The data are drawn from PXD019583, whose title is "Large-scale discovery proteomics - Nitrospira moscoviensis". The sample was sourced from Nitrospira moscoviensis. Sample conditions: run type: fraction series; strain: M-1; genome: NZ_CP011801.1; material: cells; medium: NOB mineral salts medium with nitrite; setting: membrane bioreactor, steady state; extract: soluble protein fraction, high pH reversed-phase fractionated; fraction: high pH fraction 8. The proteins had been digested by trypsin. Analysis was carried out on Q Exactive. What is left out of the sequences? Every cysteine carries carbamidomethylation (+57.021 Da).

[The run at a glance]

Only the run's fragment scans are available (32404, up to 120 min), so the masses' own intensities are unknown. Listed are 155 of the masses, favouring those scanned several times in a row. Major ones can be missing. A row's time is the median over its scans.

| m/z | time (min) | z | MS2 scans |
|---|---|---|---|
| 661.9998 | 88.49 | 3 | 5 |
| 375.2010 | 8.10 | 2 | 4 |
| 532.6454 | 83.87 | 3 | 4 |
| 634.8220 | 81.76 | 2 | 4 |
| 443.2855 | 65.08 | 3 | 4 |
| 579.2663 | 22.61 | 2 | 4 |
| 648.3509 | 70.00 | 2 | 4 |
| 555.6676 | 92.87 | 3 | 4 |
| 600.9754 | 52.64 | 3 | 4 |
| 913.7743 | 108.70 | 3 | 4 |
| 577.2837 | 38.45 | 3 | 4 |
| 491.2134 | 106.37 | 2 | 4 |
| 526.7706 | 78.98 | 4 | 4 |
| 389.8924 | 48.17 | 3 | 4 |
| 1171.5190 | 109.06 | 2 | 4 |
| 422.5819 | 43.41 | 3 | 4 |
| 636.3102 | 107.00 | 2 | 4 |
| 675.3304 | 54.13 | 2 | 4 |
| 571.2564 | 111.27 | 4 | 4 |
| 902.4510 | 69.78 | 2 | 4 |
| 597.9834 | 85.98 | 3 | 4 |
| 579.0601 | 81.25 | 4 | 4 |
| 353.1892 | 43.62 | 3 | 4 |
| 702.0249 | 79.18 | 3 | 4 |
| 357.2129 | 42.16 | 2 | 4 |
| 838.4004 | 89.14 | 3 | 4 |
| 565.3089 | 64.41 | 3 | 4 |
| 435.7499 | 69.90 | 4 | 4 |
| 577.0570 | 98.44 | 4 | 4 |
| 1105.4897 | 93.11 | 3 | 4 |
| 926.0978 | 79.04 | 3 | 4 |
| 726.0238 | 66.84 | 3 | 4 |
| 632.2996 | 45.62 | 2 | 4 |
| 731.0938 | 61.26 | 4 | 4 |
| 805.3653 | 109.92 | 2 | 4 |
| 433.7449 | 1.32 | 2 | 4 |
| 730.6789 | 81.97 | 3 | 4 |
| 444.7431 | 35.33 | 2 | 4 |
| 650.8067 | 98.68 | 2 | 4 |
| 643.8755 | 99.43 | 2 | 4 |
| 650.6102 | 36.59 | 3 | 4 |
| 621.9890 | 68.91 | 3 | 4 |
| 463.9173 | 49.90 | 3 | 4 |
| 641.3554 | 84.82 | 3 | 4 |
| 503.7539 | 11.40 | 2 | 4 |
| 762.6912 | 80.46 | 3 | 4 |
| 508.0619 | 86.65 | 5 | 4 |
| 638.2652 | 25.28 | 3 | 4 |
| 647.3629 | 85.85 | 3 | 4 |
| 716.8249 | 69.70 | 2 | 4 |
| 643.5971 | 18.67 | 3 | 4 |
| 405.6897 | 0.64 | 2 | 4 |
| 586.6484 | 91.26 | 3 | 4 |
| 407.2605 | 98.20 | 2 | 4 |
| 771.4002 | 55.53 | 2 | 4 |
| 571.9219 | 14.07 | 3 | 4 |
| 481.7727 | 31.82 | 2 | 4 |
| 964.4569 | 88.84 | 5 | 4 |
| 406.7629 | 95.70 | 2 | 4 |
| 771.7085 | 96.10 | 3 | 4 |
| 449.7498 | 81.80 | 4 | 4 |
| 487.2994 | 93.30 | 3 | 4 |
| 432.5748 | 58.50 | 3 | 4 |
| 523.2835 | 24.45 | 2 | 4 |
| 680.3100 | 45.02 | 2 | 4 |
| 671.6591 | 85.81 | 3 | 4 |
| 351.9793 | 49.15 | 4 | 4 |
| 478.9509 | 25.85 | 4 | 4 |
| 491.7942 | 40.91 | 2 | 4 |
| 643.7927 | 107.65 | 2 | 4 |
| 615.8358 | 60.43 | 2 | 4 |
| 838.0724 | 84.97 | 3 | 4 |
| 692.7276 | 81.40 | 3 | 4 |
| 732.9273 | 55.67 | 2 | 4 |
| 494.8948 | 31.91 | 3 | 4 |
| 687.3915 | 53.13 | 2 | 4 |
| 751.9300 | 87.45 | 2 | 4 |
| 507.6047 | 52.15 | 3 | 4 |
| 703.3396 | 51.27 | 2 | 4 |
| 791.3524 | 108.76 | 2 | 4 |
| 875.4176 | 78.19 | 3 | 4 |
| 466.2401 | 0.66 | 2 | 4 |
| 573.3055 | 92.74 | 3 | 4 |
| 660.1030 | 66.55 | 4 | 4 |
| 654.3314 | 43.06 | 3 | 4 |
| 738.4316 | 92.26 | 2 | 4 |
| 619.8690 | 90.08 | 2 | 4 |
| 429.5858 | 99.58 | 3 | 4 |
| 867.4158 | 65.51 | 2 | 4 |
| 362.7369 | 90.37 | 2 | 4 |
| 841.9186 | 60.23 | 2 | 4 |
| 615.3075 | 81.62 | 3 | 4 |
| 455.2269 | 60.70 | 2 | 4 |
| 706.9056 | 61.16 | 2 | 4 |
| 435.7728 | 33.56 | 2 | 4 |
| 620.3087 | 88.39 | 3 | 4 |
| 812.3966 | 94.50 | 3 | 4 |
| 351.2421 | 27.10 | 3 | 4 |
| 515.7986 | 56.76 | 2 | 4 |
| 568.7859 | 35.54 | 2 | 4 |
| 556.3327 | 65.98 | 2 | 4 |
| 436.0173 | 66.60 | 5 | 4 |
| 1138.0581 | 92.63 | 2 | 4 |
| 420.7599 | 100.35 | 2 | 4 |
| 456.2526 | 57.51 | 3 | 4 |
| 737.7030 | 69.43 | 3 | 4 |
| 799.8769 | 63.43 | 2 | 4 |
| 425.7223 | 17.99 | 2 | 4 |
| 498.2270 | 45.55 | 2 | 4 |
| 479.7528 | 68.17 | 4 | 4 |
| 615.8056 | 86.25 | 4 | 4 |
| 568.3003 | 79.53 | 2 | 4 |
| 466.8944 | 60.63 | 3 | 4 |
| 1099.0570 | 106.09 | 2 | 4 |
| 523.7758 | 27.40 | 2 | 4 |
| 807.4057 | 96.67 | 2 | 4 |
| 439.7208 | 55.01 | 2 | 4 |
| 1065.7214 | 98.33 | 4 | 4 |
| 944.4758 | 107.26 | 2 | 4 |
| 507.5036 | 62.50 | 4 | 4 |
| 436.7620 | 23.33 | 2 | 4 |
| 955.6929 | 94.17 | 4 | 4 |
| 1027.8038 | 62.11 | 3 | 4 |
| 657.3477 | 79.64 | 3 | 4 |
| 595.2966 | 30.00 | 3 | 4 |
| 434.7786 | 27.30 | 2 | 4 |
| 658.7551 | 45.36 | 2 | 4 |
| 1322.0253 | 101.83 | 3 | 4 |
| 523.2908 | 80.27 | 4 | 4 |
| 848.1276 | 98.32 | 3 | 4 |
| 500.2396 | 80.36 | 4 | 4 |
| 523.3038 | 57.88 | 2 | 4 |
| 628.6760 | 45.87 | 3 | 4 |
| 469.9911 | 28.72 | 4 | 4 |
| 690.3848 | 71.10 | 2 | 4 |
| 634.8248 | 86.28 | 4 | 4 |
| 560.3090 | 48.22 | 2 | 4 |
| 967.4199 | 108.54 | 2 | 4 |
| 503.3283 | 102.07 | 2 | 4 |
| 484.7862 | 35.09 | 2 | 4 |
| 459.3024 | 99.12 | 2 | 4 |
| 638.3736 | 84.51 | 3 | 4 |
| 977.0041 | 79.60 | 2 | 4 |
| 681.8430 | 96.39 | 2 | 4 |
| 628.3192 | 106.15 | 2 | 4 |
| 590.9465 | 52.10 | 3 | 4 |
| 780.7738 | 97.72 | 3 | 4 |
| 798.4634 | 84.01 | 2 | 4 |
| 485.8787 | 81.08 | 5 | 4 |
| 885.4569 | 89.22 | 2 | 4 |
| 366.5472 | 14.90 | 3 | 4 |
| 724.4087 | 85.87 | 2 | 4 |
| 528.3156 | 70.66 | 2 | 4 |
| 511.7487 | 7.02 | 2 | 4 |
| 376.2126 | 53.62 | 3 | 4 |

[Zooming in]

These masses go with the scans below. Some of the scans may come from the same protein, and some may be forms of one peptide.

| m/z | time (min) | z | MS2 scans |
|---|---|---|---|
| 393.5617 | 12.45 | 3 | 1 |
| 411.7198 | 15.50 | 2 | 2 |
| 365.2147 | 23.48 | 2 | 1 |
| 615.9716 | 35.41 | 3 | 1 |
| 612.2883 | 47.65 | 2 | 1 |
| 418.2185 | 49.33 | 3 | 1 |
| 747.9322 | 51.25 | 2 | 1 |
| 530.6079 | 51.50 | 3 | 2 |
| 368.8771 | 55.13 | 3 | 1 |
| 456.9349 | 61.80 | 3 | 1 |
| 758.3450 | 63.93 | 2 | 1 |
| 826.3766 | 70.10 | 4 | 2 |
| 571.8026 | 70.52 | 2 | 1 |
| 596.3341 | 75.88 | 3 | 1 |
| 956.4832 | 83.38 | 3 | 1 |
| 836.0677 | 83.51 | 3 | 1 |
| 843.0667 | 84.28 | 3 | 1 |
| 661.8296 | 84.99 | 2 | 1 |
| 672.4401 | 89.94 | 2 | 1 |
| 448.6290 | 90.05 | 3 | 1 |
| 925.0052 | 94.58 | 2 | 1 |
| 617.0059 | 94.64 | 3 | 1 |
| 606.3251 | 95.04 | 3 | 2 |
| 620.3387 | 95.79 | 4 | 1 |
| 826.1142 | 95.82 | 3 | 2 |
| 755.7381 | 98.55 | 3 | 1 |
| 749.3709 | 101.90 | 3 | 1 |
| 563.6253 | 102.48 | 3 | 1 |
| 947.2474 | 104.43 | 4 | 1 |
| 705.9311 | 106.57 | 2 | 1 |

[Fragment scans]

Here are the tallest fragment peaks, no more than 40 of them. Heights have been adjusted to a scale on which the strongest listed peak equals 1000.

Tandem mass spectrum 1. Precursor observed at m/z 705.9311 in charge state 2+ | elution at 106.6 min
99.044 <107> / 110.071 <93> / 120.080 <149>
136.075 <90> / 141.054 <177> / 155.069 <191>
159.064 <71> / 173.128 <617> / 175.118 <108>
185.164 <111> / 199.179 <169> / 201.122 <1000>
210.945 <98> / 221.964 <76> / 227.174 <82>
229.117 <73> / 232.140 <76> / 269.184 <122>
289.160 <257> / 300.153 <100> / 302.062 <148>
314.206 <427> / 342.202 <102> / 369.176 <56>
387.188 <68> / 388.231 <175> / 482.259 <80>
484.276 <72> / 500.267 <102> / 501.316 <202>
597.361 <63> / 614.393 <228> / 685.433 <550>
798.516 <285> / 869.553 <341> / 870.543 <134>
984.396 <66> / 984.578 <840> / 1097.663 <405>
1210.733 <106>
Fragment assignments: 175.118 = y1 +R, 232.140 = y2 +G, 289.160 = y3 +G, 388.231 = y4 +V, 501.316 = y5 +L, 614.393 = y6 +L, 685.433 = y7 +A, 798.516 = y8 +I, 869.553 = y9 +A, 984.578 = y10 +D, 1097.663 = y11 +I, 201.122 = b2 +SL, 314.206 = b3 +L, 484.276 = y10-17^2, 173.128 = a2, 199.179 = int(LL-28), 227.174 = int(LL), 229.117 = int(ID), 300.153 = int(IDA), 342.202 = int(LID)
Best match: SLLIDAIALLVGGR
How sure: 90%
Close rivals: -
Protein: DNA repair protein RecN (recN, A0A0K2GA97)

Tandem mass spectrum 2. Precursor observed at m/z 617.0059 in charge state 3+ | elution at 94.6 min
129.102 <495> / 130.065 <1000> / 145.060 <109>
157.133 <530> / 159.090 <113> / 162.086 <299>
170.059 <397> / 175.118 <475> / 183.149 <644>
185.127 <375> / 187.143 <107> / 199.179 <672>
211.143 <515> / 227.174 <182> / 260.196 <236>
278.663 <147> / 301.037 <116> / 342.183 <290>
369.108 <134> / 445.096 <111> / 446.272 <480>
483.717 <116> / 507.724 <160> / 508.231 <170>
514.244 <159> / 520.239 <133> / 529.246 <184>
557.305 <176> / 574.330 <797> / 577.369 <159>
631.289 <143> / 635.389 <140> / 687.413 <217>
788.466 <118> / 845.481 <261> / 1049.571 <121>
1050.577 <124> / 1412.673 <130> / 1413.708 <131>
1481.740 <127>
Fragment assignments: 175.118 = y1 +R, 446.272 = y4 +TAV, 574.330 = y5 +Q, 687.413 = y6 +I, 788.466 = y7 +T, 845.481 = y8 +G, 1049.571 = y10 +GF, 227.174 = b2 +II, 557.305 = y5-17, 278.663 = y5-18^2, 199.179 = a2, 342.183 = int(PIM), 631.289 = int(PIMMTG), 1050.577 = y10+i
Best match: IIPIMMTGFGTIQTAVR
How sure: 99%
Close rivals: -
Protein: Acetoacetate metabolism regulatory protein AtoC (atoC, A0A0K2GCK2)

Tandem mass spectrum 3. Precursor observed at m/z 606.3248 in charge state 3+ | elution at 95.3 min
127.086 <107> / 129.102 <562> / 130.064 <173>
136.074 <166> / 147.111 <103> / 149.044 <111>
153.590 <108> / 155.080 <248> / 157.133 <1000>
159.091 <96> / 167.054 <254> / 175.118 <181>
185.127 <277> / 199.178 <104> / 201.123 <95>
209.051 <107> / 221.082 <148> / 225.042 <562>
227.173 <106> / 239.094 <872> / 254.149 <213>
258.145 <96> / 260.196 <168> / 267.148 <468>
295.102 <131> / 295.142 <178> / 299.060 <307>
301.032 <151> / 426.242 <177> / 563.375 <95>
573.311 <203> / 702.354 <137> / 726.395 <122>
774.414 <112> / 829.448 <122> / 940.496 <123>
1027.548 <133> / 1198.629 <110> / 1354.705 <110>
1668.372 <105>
Fragment assignments: 147.111 = y1 +K, 563.375 = y4 +LFR, 1198.629 = y9, 1354.705 = y11 +GV, 726.395 = y12^2 +P, 295.142 = b2 +FF, 129.102 = y1-18, 267.148 = a2, 136.074 = Imm-Y
Best match: FFAPGVETYIELFRK
How sure: 90%
Close rivals: -
Protein: Glycosyltransferase 2-like domain-containing protein (NITMOv2_3506, A0A0K2GG16)

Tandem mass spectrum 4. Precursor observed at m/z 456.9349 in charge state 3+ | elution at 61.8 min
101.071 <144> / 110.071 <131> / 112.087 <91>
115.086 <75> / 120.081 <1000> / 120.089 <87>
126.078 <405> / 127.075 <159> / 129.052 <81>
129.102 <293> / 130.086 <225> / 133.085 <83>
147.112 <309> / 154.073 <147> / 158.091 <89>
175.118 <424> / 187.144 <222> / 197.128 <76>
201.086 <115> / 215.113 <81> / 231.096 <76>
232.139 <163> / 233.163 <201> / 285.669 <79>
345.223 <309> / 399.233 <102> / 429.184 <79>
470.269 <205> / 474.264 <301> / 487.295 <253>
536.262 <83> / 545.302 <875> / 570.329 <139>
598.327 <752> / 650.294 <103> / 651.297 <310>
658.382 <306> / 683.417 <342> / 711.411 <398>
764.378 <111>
Fragment assignments: 175.118 = y1 +R, 232.139 = y2 +G, 345.223 = y3 +I, 474.264 = y4 +E, 545.302 = y5 +A, 658.382 = y6 +L, 399.233 = b3 +RLE, 470.269 = b4 +A, 598.327 = b5 +Q, 711.411 = b6 +L, 158.091 = y1-17, 215.113 = y2-17, 570.329 = a5, 683.417 = a6, 201.086 = int(EA), 101.071 = Imm-Q, 112.087 = Imm-R-17
Best match: RLEAQLLAEIGR
How sure: 99%
Close rivals: -
Protein: ATP phosphoribosyltransferase regulatory subunit (hisZ, A0A0K2GGU9)

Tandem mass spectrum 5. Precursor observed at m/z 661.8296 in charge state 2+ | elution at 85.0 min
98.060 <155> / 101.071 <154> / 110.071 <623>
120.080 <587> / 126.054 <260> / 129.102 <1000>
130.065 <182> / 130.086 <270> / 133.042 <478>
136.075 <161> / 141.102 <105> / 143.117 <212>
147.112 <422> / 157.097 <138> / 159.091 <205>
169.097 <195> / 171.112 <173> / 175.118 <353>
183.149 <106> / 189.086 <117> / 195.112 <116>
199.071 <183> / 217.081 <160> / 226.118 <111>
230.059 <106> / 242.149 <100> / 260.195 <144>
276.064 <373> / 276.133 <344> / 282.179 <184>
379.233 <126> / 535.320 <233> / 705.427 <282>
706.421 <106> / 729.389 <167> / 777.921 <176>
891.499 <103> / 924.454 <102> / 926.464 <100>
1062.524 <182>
Fragment assignments: 147.112 = y1 +K, 260.195 = y2 +I, 535.320 = y4 +FQ, 705.427 = y6 +GI, 891.499 = y7 +W, 157.097 = b2 +GV, 130.086 = y1-17, 129.102 = a2, 101.071 = Imm-Q, 120.080 = Imm-F, 133.042 = Imm-C(cam), 159.091 = Imm-W
Best match: GVCDWGIFQIK
How sure: 99%
Close rivals: -
Protein: Glycosyltransferase 2-like domain-containing protein (NITMOv2_3506, A0A0K2GG16)

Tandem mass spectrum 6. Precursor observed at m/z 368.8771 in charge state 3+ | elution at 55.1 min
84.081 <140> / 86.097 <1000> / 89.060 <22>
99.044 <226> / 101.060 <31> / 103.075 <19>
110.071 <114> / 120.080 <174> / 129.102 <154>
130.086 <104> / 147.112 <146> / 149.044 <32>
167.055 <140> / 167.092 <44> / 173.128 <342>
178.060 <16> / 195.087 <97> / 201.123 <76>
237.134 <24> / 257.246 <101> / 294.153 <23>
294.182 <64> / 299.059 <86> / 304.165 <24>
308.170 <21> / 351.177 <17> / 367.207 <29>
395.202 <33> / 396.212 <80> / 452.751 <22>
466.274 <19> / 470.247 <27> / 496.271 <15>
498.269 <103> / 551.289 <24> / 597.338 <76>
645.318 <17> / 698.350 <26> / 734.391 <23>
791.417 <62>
Fragment assignments: 147.112 = y1 +K, 294.182 = y2 +F, 498.269 = y4 +GF, 597.338 = y5 +V, 734.391 = y6 +H, 791.417 = y7 +G, 396.212 = y7^2, 452.751 = y8^2 +L, 496.271 = y9^2 +S, 201.123 = b2 +IS, 129.102 = y1-18, 130.086 = y1-17, 173.128 = a2, 167.092 = int(GH-28), 195.087 = int(GH), 237.134 = int(HV), 294.153 = int(GHV), 304.165 = int(VGF), 308.170 = int(LGH), 351.177 = int(GHVG), 395.202 = int(SLGH), 84.081 = Imm-K-17, 86.097 = Imm-L/I, 110.071 = Imm-H, 120.080 = Imm-F
Best match: ISLGHVGFFK
How sure: 99%
Close rivals: -
Protein: ATP phosphoribosyltransferase regulatory subunit (hisZ, A0A0K2GGU9)

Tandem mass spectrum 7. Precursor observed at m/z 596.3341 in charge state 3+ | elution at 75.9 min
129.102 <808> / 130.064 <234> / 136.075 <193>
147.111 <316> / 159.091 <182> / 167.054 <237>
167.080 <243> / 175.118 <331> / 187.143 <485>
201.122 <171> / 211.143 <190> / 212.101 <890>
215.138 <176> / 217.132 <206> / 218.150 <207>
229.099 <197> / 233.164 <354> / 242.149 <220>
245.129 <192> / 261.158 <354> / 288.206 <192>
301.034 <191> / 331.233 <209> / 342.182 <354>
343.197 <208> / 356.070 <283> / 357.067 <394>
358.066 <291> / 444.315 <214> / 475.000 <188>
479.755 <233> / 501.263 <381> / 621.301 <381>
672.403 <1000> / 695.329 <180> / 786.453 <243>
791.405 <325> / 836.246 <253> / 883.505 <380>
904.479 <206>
Fragment assignments: 147.111 = y1 +K, 218.150 = y2 +A, 331.233 = y3 +L, 444.315 = y4 +L, 672.403 = y6 +PM, 786.453 = y7 +N, 883.505 = y8 +P, 211.143 = b2 +IP, 904.479 = b8, 129.102 = y1-18, 201.122 = y2-17, 342.182 = int(PML)
Best match: IPFKEFAAPNPMLLAK
How sure: 99%
Close rivals: -
Protein: Uncharacterized protein (NITMOv2_0687, A0A0K2G840)

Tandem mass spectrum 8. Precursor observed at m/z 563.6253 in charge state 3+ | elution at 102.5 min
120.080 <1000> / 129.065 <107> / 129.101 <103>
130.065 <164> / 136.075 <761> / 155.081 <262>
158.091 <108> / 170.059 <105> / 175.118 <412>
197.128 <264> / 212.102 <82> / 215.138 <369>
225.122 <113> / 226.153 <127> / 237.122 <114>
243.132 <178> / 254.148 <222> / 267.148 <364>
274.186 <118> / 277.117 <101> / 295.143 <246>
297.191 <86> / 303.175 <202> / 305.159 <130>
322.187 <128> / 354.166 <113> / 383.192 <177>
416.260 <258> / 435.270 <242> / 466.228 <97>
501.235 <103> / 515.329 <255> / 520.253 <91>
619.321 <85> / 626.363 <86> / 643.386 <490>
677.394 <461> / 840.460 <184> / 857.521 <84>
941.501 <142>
Fragment assignments: 175.118 = y1 +R, 322.187 = y2 +F, 435.270 = y3 +L, 677.394 = y5 +IE, 840.460 = y6 +Y, 941.501 = y7 +T, 295.143 = b2 +FF, 520.253 = b5 +APG, 619.321 = b6 +V, 158.091 = y1-17, 305.159 = y2-17, 267.148 = a2, 155.081 = int(PG), 215.138 = int(IE-28), 225.122 = int(IE-18), 243.132 = int(IE), 254.148 = int(PGV), 383.192 = int(PGVE), 120.080 = Imm-F, 136.075 = Imm-Y
Best match: FFAPGVETYIELFR
How sure: 99%
Close rivals: -
Protein: Glycosyltransferase 2-like domain-containing protein (NITMOv2_3506, A0A0K2GG16)

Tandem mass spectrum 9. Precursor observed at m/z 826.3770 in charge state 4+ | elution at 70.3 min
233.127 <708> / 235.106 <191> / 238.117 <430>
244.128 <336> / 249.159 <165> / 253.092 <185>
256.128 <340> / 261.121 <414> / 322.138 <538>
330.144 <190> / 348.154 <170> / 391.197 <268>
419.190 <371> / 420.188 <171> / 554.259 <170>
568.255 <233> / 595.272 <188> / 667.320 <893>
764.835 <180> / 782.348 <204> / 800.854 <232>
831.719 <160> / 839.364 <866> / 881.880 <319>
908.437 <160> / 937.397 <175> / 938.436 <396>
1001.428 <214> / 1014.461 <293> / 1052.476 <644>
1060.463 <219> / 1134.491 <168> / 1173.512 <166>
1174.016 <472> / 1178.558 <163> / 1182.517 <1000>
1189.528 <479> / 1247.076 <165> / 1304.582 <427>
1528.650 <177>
Fragment assignments: 568.255 = y4, 667.320 = y5 +V, 782.348 = y6 +D, 839.364 = y7 +G, 420.188 = y7^2, 938.436 = y8 +V, 1052.476 = y9 +N, 1189.528 = y10 +H, 595.272 = y10^2, 1528.650 = y13 +SHD, 764.835 = y13^2, 881.880 = y15^2 +YA, 1060.463 = y18^2 +TQQ, 1014.461 = y26^3, 261.121 = b2 +YP, 348.154 = b3 +S, 419.190 = b4 +A, 937.397 = y16-17^2, 1001.428 = y17-17^2, 330.144 = b3-18, 1174.016 = b20-17^2, 233.127 = a2, 391.197 = a4, 235.106 = int(AY), 238.117 = int(PSA-18), 244.128 = int(DK), 253.092 = int(HD), 256.128 = int(PSA), 322.138 = int(SAY)
Best match: YPSAYLDKPFTQQYASHDHNVGDVMFDR with an M+1 precursor
How sure: 99%
Close rivals: -
Protein: Glycosyltransferase 2-like domain-containing protein (NITMOv2_3506, A0A0K2GG16)

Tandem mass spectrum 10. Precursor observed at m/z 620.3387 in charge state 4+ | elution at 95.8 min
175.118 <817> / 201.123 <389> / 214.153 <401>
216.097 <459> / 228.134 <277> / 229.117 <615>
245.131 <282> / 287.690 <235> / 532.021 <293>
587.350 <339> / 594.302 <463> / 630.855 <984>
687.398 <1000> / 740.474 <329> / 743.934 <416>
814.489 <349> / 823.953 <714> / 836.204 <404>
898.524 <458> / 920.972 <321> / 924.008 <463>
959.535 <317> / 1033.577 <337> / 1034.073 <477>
Fragment assignments: 175.118 = y1 +R, 740.474 = y6, 587.350 = y9^2 +YNR, 630.855 = y10^2 +S, 687.398 = y11^2 +L, 743.934 = y12^2 +I, 823.953 = y13^2 +C, 924.008 = y15^2 +SI, 959.535 = y16^2 +A, 216.097 = b2 +SQ, 201.123 = int(SI)
Best match: SQPVFASICILSYNRPELLLR with an M+2 precursor
How sure: 99%
Close rivals: -
Protein: Glycosyltransferase 2-like domain-containing protein (NITMOv2_3506, A0A0K2GG16)

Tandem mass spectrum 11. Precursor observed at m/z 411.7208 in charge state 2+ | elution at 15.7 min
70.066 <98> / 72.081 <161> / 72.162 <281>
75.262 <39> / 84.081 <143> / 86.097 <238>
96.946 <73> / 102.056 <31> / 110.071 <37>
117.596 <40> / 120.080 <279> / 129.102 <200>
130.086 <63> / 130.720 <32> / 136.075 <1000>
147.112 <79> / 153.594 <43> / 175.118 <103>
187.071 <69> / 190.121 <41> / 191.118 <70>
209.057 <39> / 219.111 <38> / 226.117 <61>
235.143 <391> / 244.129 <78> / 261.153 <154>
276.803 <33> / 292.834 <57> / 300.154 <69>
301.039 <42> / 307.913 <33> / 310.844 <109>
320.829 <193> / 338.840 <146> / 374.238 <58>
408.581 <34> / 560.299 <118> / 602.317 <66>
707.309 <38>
Fragment assignments: 147.112 = y1 +K, 261.153 = y2 +N, 374.238 = y3 +L, 560.299 = y5 +GE, 129.102 = y1-18, 130.086 = y1-17, 244.129 = y2-17, 235.143 = a2, 187.071 = int(GE), 300.154 = int(GEL), 72.081 = Imm-V, 84.081 = Imm-K-17, 86.097 = Imm-L/I, 102.056 = Imm-E, 136.075 = Imm-Y
Best match: YVGELNK
How sure: 95%
Close rivals: -
Protein: Glycosyltransferase 2-like domain-containing protein (NITMOv2_3506, A0A0K2GG16)

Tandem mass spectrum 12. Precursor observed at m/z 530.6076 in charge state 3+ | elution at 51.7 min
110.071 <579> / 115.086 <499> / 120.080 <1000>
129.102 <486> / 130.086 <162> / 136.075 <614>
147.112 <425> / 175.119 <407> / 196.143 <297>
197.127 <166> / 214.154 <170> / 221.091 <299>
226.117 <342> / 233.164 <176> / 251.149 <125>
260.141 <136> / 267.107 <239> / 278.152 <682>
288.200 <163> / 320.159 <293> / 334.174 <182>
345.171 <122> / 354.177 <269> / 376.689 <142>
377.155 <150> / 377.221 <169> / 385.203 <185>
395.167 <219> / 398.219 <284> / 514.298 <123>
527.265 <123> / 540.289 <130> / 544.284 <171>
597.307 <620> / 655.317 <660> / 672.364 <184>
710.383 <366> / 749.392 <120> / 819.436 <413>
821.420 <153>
Fragment assignments: 147.112 = y1 +K, 278.152 = y2 +M, 377.221 = y3 +V, 540.289 = y4 +Y, 597.307 = y5 +G, 710.383 = y6 +L, 398.219 = b3 +FLH, 527.265 = b4 +E, 655.317 = b5 +Q, 376.689 = b6^2 +P, 129.102 = y1-18, 130.086 = y1-17, 260.141 = y2-18, 821.420 = y7-17, 233.164 = a2, 221.091 = int(GY), 226.117 = int(QP), 251.149 = int(LH), 267.107 = int(HE), 320.159 = int(GYV), 334.174 = int(LGY), 354.177 = int(QPQ), 377.155 = int(HEQ-18), 395.167 = int(HEQ), 110.071 = Imm-H, 120.080 = Imm-F, 136.075 = Imm-Y
Best match: FLHEQPQLGYVMK
How sure: 99%
Close rivals: -
Protein: Glycosyltransferase 2-like domain-containing protein (NITMOv2_3506, A0A0K2GG16)

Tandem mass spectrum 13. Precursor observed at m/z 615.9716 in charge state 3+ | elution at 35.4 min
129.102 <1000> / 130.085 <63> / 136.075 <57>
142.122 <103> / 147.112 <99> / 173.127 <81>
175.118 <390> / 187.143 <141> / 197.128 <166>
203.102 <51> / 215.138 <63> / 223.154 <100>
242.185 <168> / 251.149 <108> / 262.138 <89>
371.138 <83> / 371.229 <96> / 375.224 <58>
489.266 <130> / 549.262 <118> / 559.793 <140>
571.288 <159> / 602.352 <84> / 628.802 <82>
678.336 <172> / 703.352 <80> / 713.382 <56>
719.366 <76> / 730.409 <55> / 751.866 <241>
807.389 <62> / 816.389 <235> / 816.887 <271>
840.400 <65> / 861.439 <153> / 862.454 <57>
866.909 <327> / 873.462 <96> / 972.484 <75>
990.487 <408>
Fragment assignments: 175.118 = y1 +R, 549.262 = y5, 719.366 = y7 +GI, 571.288 = y10^2 +REH, 628.802 = y11^2 +D, 678.336 = y12^2 +V, 751.866 = y13^2 +F, 816.389 = y14^2 +E, 866.909 = y15^2 +T, 215.138 = b2 +IT, 861.439 = b7, 990.487 = b8 +E, 807.389 = y14-18^2, 197.128 = b2-18, 972.484 = b8-18, 187.143 = a2, 816.887 = y14^2+i
Best match: ITEFVDREHGIASTDR
How sure: 99%
Close rivals: -
Protein: Glycosyltransferase 2-like domain-containing protein (NITMOv2_3506, A0A0K2GG16)

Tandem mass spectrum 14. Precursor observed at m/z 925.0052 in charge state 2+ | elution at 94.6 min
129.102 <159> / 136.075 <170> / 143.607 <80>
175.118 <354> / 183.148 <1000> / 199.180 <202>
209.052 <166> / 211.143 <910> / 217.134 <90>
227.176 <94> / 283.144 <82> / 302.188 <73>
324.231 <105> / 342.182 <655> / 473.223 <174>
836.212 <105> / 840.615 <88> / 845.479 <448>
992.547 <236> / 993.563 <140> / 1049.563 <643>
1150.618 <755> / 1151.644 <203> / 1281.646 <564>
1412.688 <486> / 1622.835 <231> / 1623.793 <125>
Same neutral mass as scan 2, in a different charge state and at about the same time. Shared peaks include scan 2's b2, y1, y8 and y10.
Fragment assignments: 175.118 = y1 +R, 845.479 = y8, 992.547 = y9 +F, 1049.563 = y10 +G, 1150.618 = y11 +T, 1281.646 = y12 +M, 1412.688 = y13 +M, 1622.835 = y15 +PI, 227.176 = b2 +II, 324.231 = b3 +P, 199.180 = a2, 183.148 = int(IP-28), 211.143 = int(IP), 342.182 = int(PIM), 473.223 = int(PIMM)
Best match: IIPIMMTGFGTIQTAVR
How sure: 99%
Close rivals: -
Protein: Acetoacetate metabolism regulatory protein AtoC (atoC, A0A0K2GCK2)

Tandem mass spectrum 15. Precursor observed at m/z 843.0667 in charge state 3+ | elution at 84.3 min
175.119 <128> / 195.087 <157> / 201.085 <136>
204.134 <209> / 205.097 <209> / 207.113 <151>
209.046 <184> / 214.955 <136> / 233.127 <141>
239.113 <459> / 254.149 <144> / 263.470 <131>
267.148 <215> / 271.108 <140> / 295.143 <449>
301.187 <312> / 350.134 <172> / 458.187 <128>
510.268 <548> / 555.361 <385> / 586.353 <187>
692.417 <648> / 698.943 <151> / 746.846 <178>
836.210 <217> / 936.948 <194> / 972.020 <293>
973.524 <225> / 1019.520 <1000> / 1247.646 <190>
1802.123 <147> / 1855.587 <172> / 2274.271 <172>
Fragment assignments: 175.119 = y1 +R, 555.361 = y5, 692.417 = y6 +H, 1019.520 = y9 +PDD, 510.268 = y9^2, 1247.646 = y11 +DI, 205.097 = b2 +FG, 350.134 = int(SFD), 458.187 = int(EEAQ)
Best match: FGAEEAQLEASFDIPDDHPVLAR
How sure: 90%
Close rivals: -
Protein: DNA repair protein RecN (recN, A0A0K2GA97)

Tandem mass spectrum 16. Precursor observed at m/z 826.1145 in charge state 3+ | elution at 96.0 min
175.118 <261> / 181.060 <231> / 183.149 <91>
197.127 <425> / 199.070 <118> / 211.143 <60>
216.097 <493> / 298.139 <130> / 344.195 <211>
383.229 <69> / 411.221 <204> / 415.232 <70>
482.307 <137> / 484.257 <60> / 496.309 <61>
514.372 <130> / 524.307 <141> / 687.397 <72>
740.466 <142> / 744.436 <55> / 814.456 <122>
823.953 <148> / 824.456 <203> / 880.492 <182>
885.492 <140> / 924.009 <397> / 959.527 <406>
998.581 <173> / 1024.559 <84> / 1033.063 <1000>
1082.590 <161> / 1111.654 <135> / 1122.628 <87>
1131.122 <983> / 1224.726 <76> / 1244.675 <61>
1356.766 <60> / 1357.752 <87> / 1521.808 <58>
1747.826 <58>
Fragment assignments: 175.118 = y1 +R, 514.372 = y4 +LLL, 740.466 = y6 +PE, 687.397 = y11^2, 823.953 = y13^2 +CI, 880.492 = y14^2 +I, 924.009 = y15^2 +S, 959.527 = y16^2 +A, 1033.063 = y17^2 +F, 1082.590 = y18^2 +V, 1131.122 = y19^2 +P, 216.097 = b2 +SQ, 1356.766 = y11-17, 199.070 = b2-17, 197.127 = int(PV), 344.195 = int(PVF), 415.232 = int(PVFA), 824.456 = y13^2+i
Best match: SQPVFASICILSYNRPELLLR
How sure: 99%
Close rivals: -
Protein: Glycosyltransferase 2-like domain-containing protein (NITMOv2_3506, A0A0K2GG16)

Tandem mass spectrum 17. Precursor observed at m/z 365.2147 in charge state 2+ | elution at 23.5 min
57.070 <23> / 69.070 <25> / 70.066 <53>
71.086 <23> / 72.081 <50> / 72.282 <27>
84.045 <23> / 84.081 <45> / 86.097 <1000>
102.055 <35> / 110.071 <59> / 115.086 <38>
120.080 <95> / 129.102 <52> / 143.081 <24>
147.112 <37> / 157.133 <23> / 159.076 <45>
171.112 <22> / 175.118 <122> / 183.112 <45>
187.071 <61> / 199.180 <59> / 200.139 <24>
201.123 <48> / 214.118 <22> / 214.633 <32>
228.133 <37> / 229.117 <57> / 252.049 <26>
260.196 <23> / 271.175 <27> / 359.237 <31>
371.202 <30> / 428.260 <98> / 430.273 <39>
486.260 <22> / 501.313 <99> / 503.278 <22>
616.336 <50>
Fragment assignments: 175.118 = y1 +R, 359.237 = y3 +AL, 430.273 = y4 +A, 501.313 = y5 +A, 616.336 = y6 +D, 229.117 = b2 +LD, 271.175 = y2-17, 201.123 = a2, 115.086 = int(AA-28), 143.081 = int(AA), 159.076 = int(DA-28), 187.071 = int(DA), 214.118 = int(AAA), 86.097 = Imm-L/I
Best match: LDAAALR
How sure: 99%
Close rivals: -
Protein: Putative Transcriptional regulator, Crp/Fnr family (NITMOv2_3278, A0A0K2GFE2)

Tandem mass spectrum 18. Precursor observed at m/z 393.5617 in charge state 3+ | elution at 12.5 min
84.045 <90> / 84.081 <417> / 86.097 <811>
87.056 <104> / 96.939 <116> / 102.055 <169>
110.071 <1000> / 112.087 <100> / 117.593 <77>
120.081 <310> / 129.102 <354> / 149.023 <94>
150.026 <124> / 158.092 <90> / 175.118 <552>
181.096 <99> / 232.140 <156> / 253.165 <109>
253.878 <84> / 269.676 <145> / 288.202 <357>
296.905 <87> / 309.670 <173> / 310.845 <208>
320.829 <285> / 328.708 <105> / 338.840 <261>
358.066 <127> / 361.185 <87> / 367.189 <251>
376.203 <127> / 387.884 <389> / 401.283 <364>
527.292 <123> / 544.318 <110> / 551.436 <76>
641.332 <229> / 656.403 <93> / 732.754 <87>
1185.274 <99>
Fragment assignments: 175.118 = y1 +R, 288.202 = y2 +L, 401.283 = y3 +L, 269.676 = y4^2 +H, 527.292 = b4, 641.332 = b5 +N, 158.092 = y1-17, 253.165 = b2-17, 387.884 = p-17^3, 84.045 = Imm-E-18, 86.097 = Imm-L/I, 87.056 = Imm-N, 102.055 = Imm-E, 110.071 = Imm-H, 112.087 = Imm-R-17
Best match: LRQENHLLR
How sure: 99%
Close rivals: -
Protein: Acetoacetate metabolism regulatory protein AtoC (atoC, A0A0K2GCK2)

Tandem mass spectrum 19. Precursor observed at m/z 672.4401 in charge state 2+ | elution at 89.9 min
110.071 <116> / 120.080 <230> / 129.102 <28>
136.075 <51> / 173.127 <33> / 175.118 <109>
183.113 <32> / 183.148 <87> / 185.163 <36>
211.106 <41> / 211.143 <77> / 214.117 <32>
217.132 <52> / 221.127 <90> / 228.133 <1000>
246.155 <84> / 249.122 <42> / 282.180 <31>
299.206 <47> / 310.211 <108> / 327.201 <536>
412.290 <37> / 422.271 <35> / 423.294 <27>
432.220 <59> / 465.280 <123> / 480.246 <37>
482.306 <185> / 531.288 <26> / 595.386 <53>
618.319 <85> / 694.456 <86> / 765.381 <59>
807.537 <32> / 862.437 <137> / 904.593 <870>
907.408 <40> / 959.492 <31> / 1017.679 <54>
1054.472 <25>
Fragment assignments: 175.118 = y1 +R, 482.306 = y4 +PPL, 595.386 = y5 +I, 694.456 = y6 +V, 807.537 = y7 +I, 904.593 = y8 +P, 1017.679 = y9 +I, 228.133 = b2 +LN, 327.201 = b3 +V, 465.280 = y4-17, 211.106 = b2-17, 422.271 = b4-18, 299.206 = a3, 183.148 = int(IP-28), 211.143 = int(IP), 214.117 = int(NV), 310.211 = int(VIP), 423.294 = int(VIPI)
Best match: LNVIPIVIPPLR
How sure: 99%
Close rivals: -
Protein: Acetoacetate metabolism regulatory protein AtoC (atoC, A0A0K2GCK2)

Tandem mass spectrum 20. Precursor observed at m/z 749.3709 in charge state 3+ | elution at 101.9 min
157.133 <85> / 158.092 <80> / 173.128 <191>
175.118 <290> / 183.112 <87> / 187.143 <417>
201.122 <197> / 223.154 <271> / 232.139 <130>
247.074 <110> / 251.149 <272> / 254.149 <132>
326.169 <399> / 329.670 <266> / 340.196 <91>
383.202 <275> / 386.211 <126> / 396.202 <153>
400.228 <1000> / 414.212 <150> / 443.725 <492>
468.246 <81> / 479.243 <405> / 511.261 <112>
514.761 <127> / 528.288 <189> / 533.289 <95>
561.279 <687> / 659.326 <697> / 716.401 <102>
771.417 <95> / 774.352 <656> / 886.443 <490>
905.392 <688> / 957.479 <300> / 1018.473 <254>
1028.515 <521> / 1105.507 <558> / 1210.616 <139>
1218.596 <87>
Fragment assignments: 175.118 = y1 +R, 232.139 = y2 +G, 400.228 = y4 +PA, 528.288 = y5 +Q, 659.326 = y6 +M, 774.352 = y7 +D, 905.392 = y8 +M, 1018.473 = y9 +L, 1105.507 = y10 +S, 1218.596 = y11 +I, 251.149 = b2 +HI, 414.212 = b3 +Y, 561.279 = b4 +F, 329.670 = b5^2 +P, 771.417 = b6 +L, 386.211 = b6^2, 886.443 = b7 +D, 443.725 = b7^2, 957.479 = b8 +A, 479.243 = b8^2, 1028.515 = b9 +A, 514.761 = b9^2, 158.092 = y1-17, 383.202 = y4-17, 511.261 = y5-17, 396.202 = b3-18, 1210.616 = b11-18, 223.154 = a2, 173.128 = int(IS-28), 183.112 = int(IS-18), 201.122 = int(IS), 247.074 = int(MD), 326.169 = int(PLD), 468.246 = int(PLDAA)
Best match: HIYFPLDAAISLMDMQPAGR
How sure: 99%
Close rivals: -
Protein: Putative Transcriptional regulator, Crp/Fnr family (NITMOv2_3278, A0A0K2GFE2)

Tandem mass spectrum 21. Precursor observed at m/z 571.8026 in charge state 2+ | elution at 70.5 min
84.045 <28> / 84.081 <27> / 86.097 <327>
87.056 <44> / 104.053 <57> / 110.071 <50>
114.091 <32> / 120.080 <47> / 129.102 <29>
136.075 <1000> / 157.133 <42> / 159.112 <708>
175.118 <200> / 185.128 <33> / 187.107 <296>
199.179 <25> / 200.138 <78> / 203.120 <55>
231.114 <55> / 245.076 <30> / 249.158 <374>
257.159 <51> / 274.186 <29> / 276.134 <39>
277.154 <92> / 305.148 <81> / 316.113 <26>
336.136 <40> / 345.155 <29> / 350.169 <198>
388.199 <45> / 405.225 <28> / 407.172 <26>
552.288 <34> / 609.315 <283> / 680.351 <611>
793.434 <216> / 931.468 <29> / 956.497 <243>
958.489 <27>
Fragment assignments: 175.118 = y1 +R, 274.186 = y2 +V, 405.225 = y3 +M, 552.288 = y4 +F, 609.315 = y5 +G, 680.351 = y6 +A, 793.434 = y7 +I, 956.497 = y8 +Y, 187.107 = b2 +SV, 350.169 = b3 +Y, 257.159 = y2-17, 388.199 = y3-17, 159.112 = a2, 157.133 = int(IA-28), 185.128 = int(IA), 203.120 = int(MV-28), 231.114 = int(MV), 249.158 = int(YI-28), 276.134 = int(AGF), 277.154 = int(YI), 336.136 = int(GFM), 407.172 = int(AGFM), 86.097 = Imm-L/I, 104.053 = Imm-M, 120.080 = Imm-F, 136.075 = Imm-Y
Best match: SVYIAGFMVR
How sure: 99%
Close rivals: -
Protein: Glycosyltransferase 2-like domain-containing protein (NITMOv2_3506, A0A0K2GG16)

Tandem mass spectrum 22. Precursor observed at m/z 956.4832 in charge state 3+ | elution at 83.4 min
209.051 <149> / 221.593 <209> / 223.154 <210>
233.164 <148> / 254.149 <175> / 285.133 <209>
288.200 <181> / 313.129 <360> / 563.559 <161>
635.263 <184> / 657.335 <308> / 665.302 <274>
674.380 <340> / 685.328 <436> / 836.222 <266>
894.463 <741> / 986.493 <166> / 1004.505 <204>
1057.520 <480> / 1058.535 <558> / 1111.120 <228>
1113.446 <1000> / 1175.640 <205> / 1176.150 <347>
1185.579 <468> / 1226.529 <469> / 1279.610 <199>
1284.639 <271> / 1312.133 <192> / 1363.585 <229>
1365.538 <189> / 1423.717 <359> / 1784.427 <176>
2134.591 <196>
Fragment assignments: 288.200 = y2 +LR, 674.380 = y6, 894.463 = y8 +GY, 1057.520 = y9 +Y, 1185.579 = y10 +Q, 1284.639 = y11 +V, 254.149 = b3-18
Best match: ATVTETLVHCQATGLVQYGYGTVELR with an M+1 precursor
How sure: 60%
Close rivals: -
Protein: Putative Transcriptional regulator, Crp/Fnr family (NITMOv2_3278, A0A0K2GFE2), if the peptide is right

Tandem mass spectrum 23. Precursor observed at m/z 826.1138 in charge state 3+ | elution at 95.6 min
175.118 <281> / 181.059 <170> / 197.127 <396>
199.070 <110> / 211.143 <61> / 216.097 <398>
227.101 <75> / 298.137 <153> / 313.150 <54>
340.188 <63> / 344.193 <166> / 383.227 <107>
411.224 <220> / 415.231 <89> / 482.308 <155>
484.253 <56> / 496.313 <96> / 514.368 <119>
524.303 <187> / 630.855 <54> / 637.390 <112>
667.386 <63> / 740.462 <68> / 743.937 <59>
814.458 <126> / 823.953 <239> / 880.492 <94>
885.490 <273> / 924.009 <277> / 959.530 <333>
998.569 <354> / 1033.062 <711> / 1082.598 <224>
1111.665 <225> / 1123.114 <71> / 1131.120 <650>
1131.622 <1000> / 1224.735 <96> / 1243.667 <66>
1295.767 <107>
Same precursor as scan 16 and at about the same time. Recurring here: scan 16's y6, y13^2, y14^2, y15^2, y16^2, y17^2, y18^2 and y19^2.
Fragment assignments: 175.118 = y1 +R, 514.368 = y4 +LLL, 740.462 = y6 +PE, 630.855 = y10^2, 743.937 = y12^2 +IL, 823.953 = y13^2 +C, 880.492 = y14^2 +I, 924.009 = y15^2 +S, 959.530 = y16^2 +A, 1033.062 = y17^2 +F, 1082.598 = y18^2 +V, 1131.120 = y19^2 +P, 216.097 = b2 +SQ, 313.150 = b3 +P, 1243.667 = y10-17, 199.070 = b2-17, 197.127 = int(PV), 227.101 = int(PE), 340.188 = int(PEL), 344.193 = int(PVF), 415.231 = int(PVFA), 1131.622 = y19^2+i
Best match: SQPVFASICILSYNRPELLLR
How sure: 99%
Close rivals: -
Protein: Glycosyltransferase 2-like domain-containing protein (NITMOv2_3506, A0A0K2GG16)

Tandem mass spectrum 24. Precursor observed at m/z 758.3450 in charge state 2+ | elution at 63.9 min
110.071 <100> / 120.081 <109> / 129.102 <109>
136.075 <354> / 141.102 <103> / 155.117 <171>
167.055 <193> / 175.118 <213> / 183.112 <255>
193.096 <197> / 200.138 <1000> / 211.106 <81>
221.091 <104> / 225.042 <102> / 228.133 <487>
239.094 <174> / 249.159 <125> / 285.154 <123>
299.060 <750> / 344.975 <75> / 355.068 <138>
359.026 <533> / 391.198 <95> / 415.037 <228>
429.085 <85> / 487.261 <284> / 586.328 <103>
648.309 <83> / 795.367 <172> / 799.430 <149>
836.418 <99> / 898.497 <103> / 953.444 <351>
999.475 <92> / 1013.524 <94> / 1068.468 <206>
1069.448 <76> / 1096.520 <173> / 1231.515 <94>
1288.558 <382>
Fragment assignments: 175.118 = y1 +R, 648.309 = y5, 953.444 = y8 +GTF, 1068.468 = y9 +D, 1288.558 = y11 +GY, 228.133 = b2 +NI, 285.154 = b3 +G, 211.106 = b2-17, 200.138 = a2, 193.096 = int(GY-28), 221.091 = int(GY), 120.081 = Imm-F, 136.075 = Imm-Y
Best match: NIGYDGTFCELAR
How sure: 99%
Close rivals: -
Protein: Glycosyltransferase 2-like domain-containing protein (NITMOv2_3506, A0A0K2GG16)

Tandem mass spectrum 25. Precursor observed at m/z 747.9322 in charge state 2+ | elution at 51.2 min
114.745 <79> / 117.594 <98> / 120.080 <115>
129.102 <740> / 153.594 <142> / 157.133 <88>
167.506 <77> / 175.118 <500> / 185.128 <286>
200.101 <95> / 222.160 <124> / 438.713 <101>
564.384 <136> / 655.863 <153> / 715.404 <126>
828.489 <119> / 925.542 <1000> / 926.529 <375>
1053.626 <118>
Fragment assignments: 175.118 = y1 +R, 715.404 = y6, 828.489 = y7 +L, 925.542 = y8 +P, 1053.626 = y9 +K, 655.863 = y12^2 +AGE, 185.128 = b2 +LA, 157.133 = a2, 200.101 = int(QA)
Best match: LAAGEKPLLQALDR
How sure: 90%
Close rivals: -
Protein: ATP phosphoribosyltransferase regulatory subunit (hisZ, A0A0K2GGU9)

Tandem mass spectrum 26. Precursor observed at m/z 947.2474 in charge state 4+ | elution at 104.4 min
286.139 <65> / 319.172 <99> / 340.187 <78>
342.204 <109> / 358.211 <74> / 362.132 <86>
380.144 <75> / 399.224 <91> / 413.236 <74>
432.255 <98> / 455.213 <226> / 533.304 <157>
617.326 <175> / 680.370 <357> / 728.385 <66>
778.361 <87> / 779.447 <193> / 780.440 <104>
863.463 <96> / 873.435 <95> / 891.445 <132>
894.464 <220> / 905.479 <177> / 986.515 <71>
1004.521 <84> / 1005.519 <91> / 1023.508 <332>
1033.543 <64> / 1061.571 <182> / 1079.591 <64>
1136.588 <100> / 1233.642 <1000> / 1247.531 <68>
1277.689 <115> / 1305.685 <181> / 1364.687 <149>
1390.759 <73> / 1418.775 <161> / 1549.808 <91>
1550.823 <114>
Fragment assignments: none made
Best match: no peptide assigned

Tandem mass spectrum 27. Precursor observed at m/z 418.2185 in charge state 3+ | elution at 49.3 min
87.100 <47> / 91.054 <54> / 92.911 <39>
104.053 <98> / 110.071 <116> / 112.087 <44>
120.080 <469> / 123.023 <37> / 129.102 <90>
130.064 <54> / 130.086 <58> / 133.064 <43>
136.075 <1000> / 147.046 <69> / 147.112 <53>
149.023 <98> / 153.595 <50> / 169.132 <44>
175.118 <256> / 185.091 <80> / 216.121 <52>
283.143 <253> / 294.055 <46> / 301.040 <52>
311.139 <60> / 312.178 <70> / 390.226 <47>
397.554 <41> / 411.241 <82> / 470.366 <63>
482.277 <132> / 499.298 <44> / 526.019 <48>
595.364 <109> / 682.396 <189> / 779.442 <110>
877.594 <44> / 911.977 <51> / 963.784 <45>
Fragment assignments: 175.118 = y1 +R, 312.178 = y2 +H, 411.241 = y3 +V, 482.277 = y4 +A, 595.364 = y5 +L, 682.396 = y6 +S, 779.442 = y7 +P, 390.226 = y7^2, 311.139 = b2 +YF, 283.143 = a2, 185.091 = int(PS), 110.071 = Imm-H, 112.087 = Imm-R-17, 120.080 = Imm-F, 136.075 = Imm-Y
Best match: YFYPSLAVHR
How sure: 99%
Close rivals: -
Protein: Glycosyltransferase 2-like domain-containing protein (NITMOv2_3506, A0A0K2GG16)

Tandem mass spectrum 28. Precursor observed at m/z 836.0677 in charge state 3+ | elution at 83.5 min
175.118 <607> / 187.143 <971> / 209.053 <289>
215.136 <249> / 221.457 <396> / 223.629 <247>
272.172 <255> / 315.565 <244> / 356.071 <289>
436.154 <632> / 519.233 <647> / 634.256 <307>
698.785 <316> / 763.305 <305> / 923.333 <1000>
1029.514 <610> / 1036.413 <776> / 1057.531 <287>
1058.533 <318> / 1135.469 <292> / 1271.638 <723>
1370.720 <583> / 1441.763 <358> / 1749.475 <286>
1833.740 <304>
Fragment assignments: 175.118 = y1 +R, 272.172 = y2 +P, 519.233 = y4 +CS, 634.256 = y5 +D, 763.305 = y6 +E, 923.333 = y7 +C, 1036.413 = y8 +I, 1135.469 = y9 +V, 215.136 = b2 +TI, 1029.514 = b9, 1271.638 = b11 +IE, 1370.720 = b12 +V, 187.143 = a2
Best match: TIDTVRVDEIEVVICEDCSPR with an M+1 precursor
How sure: 99%
Close rivals: -
Protein: Glycosyltransferase 2-like domain-containing protein (NITMOv2_3506, A0A0K2GG16)

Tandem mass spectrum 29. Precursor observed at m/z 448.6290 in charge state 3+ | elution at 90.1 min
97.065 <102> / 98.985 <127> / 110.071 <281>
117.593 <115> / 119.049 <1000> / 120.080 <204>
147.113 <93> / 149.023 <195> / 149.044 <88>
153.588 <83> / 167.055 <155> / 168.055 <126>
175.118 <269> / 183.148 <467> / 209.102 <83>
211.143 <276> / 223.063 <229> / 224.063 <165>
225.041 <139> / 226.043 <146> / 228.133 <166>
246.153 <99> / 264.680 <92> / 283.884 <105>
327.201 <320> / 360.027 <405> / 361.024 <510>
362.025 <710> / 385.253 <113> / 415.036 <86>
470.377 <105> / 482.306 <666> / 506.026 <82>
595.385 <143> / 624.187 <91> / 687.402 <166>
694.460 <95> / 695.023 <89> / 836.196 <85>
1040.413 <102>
Same neutral mass as scan 19, in a different charge state and at about the same time. Shared peaks include that scan's b2, b3, y1, y4, y5 and y6.
Fragment assignments: 175.118 = y1 +R, 385.253 = y3 +PL, 482.306 = y4 +P, 595.385 = y5 +I, 694.460 = y6 +V, 228.133 = b2 +LN, 327.201 = b3 +V
Best match: LNVIPIVIPPLR
How sure: 99%
Close rivals: -
Protein: Acetoacetate metabolism regulatory protein AtoC (atoC, A0A0K2GCK2)

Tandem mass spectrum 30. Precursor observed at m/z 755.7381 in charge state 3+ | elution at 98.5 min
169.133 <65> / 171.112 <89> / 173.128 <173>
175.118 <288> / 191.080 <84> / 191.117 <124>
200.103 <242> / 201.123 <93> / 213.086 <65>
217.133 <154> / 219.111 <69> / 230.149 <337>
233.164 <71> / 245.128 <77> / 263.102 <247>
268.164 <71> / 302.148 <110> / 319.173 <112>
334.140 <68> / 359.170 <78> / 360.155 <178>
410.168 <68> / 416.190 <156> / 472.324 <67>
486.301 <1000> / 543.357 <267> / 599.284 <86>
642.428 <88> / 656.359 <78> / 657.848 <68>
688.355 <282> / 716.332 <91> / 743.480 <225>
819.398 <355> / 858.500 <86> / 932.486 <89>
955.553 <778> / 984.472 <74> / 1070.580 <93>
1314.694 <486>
Fragment assignments: 175.118 = y1 +R, 472.324 = y4 +VVV, 543.357 = y5 +A, 642.428 = y6 +V, 743.480 = y7 +T, 858.500 = y8 +D, 955.553 = y9 +P, 1070.580 = y10 +D, 1314.694 = y12 +PF, 657.848 = y12^2, 200.103 = b3 +AGA, 334.140 = int(AFD), 360.155 = int(PFD), 410.168 = int(FDF)
Best match: AGAFDFITKPFDPDTVAVVVR
How sure: 90%
Close rivals: -
Protein: Acetoacetate metabolism regulatory protein AtoC (atoC, A0A0K2GCK2)

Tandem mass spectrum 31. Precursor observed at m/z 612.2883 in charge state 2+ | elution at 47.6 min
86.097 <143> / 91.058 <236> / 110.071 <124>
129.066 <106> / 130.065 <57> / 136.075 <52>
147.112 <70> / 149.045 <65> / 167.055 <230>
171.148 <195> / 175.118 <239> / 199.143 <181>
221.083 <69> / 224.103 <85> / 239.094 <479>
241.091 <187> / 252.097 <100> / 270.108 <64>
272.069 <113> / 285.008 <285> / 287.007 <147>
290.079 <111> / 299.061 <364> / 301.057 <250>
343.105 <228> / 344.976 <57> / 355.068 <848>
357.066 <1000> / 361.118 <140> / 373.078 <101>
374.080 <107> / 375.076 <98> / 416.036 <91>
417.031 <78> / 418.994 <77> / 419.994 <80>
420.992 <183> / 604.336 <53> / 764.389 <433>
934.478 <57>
Fragment assignments: 175.118 = y1 +R, 764.389 = y6, 290.079 = b2 +EC, 361.118 = b3 +A, 272.069 = b2-18, 343.105 = b3-18, 86.097 = Imm-L/I, 136.075 = Imm-Y
Best match: ECAVPYLTDR
How sure: 90%
Close rivals: -
Protein: Glycosyltransferase 2-like domain-containing protein (NITMOv2_3506, A0A0K2GG16)

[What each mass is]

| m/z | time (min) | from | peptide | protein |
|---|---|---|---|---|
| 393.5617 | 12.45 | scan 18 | LRQENHLLR | atoC |
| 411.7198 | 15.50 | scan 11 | YVGELNK | Glycosyltransferase 2-like domain-containing protein (A0A0K2GG16) |
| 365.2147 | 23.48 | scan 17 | LDAAALR | Putative Transcriptional regulator, Crp/Fnr family (A0A0K2GFE2) |
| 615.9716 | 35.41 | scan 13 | ITEFVDREHGIASTDR | Glycosyltransferase 2-like domain-containing protein (A0A0K2GG16) |
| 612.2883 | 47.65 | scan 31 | ECAVPYLTDR | Glycosyltransferase 2-like domain-containing protein (A0A0K2GG16) |
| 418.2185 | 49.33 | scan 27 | YFYPSLAVHR | Glycosyltransferase 2-like domain-containing protein (A0A0K2GG16) |
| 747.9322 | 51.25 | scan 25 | LAAGEKPLLQALDR | hisZ |
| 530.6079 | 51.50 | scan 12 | FLHEQPQLGYVMK | Glycosyltransferase 2-like domain-containing protein (A0A0K2GG16) |
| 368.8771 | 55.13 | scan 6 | ISLGHVGFFK | hisZ |
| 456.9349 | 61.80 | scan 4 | RLEAQLLAEIGR | hisZ |
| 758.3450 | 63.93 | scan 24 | NIGYDGTFCELAR | Glycosyltransferase 2-like domain-containing protein (A0A0K2GG16) |
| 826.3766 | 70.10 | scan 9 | YPSAYLDKPFTQQYASHDHNVGDVMFDR with an M+1 precursor | Glycosyltransferase 2-like domain-containing protein (A0A0K2GG16) |
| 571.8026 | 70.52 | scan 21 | SVYIAGFMVR | Glycosyltransferase 2-like domain-containing protein (A0A0K2GG16) |
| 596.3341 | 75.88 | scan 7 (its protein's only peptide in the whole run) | IPFKEFAAPNPMLLAK | Uncharacterized protein (A0A0K2G840) (rests on one peptide) |
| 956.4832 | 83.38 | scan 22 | ATVTETLVHCQATGLVQYGYGTVELR with an M+1 precursor (uncertain) | Putative Transcriptional regulator, Crp/Fnr family (A0A0K2GFE2), if the peptide is right |
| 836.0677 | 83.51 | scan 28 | TIDTVRVDEIEVVICEDCSPR with an M+1 precursor | Glycosyltransferase 2-like domain-containing protein (A0A0K2GG16) |
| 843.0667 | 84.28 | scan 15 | FGAEEAQLEASFDIPDDHPVLAR | recN |
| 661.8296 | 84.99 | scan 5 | GVCDWGIFQIK | Glycosyltransferase 2-like domain-containing protein (A0A0K2GG16) |
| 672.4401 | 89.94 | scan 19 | LNVIPIVIPPLR | atoC |
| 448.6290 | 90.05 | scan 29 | LNVIPIVIPPLR | atoC |
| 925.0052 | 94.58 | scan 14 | IIPIMMTGFGTIQTAVR | atoC |
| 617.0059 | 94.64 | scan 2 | IIPIMMTGFGTIQTAVR | atoC |
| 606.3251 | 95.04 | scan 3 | FFAPGVETYIELFRK | Glycosyltransferase 2-like domain-containing protein (A0A0K2GG16) |
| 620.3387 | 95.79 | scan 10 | SQPVFASICILSYNRPELLLR with an M+2 precursor | Glycosyltransferase 2-like domain-containing protein (A0A0K2GG16) |
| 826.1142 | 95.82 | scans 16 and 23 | SQPVFASICILSYNRPELLLR | Glycosyltransferase 2-like domain-containing protein (A0A0K2GG16) |
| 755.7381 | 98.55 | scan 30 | AGAFDFITKPFDPDTVAVVVR | atoC |
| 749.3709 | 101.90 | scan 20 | HIYFPLDAAISLMDMQPAGR | Putative Transcriptional regulator, Crp/Fnr family (A0A0K2GFE2) |
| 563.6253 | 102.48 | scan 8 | FFAPGVETYIELFR | Glycosyltransferase 2-like domain-containing protein (A0A0K2GG16) |
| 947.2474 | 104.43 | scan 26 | not assigned | - |
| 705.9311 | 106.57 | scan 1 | SLLIDAIALLVGGR | recN |

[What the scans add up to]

- Scans 1 and 15: 2 peptides of DNA repair protein RecN (recN, A0A0K2GA97). These scans cover residues 36-49 and 57-79 of its 559 residues.
- Scans 2, 14, 18, 19, 29 and 30: 4 peptides of Acetoacetate metabolism regulatory protein AtoC (atoC, A0A0K2GCK2). These scans cover residues 76-92, 96-116, 124-132 and 305-316 of its 470 residues.
- Scans 3, 5, 8, 9, 10, 11, 12, 13, 16, 21, 23, 24, 27, 28 and 31: 13 peptides of Glycosyltransferase 2-like domain-containing protein (NITMOv2_3506, A0A0K2GG16). These scans cover residues 2-22, 26-46, 73-85, 112-124, 146-170, 172-181, 200-227, 252-267, 275-284, 294-300 and 322-332 of its 341 residues.
- Scans 4, 6 and 25: 3 peptides of ATP phosphoribosyltransferase regulatory subunit (hisZ, A0A0K2GGU9). These scans cover residues 18-29, 154-163 and 227-240 of its 344 residues.
- Scans 17 and 20: 2 peptides of Putative Transcriptional regulator, Crp/Fnr family (NITMOv2_3278, A0A0K2GFE2). These scans cover residues 46-65 and 104-110 of its 239 residues. Scan 22 may belong here too.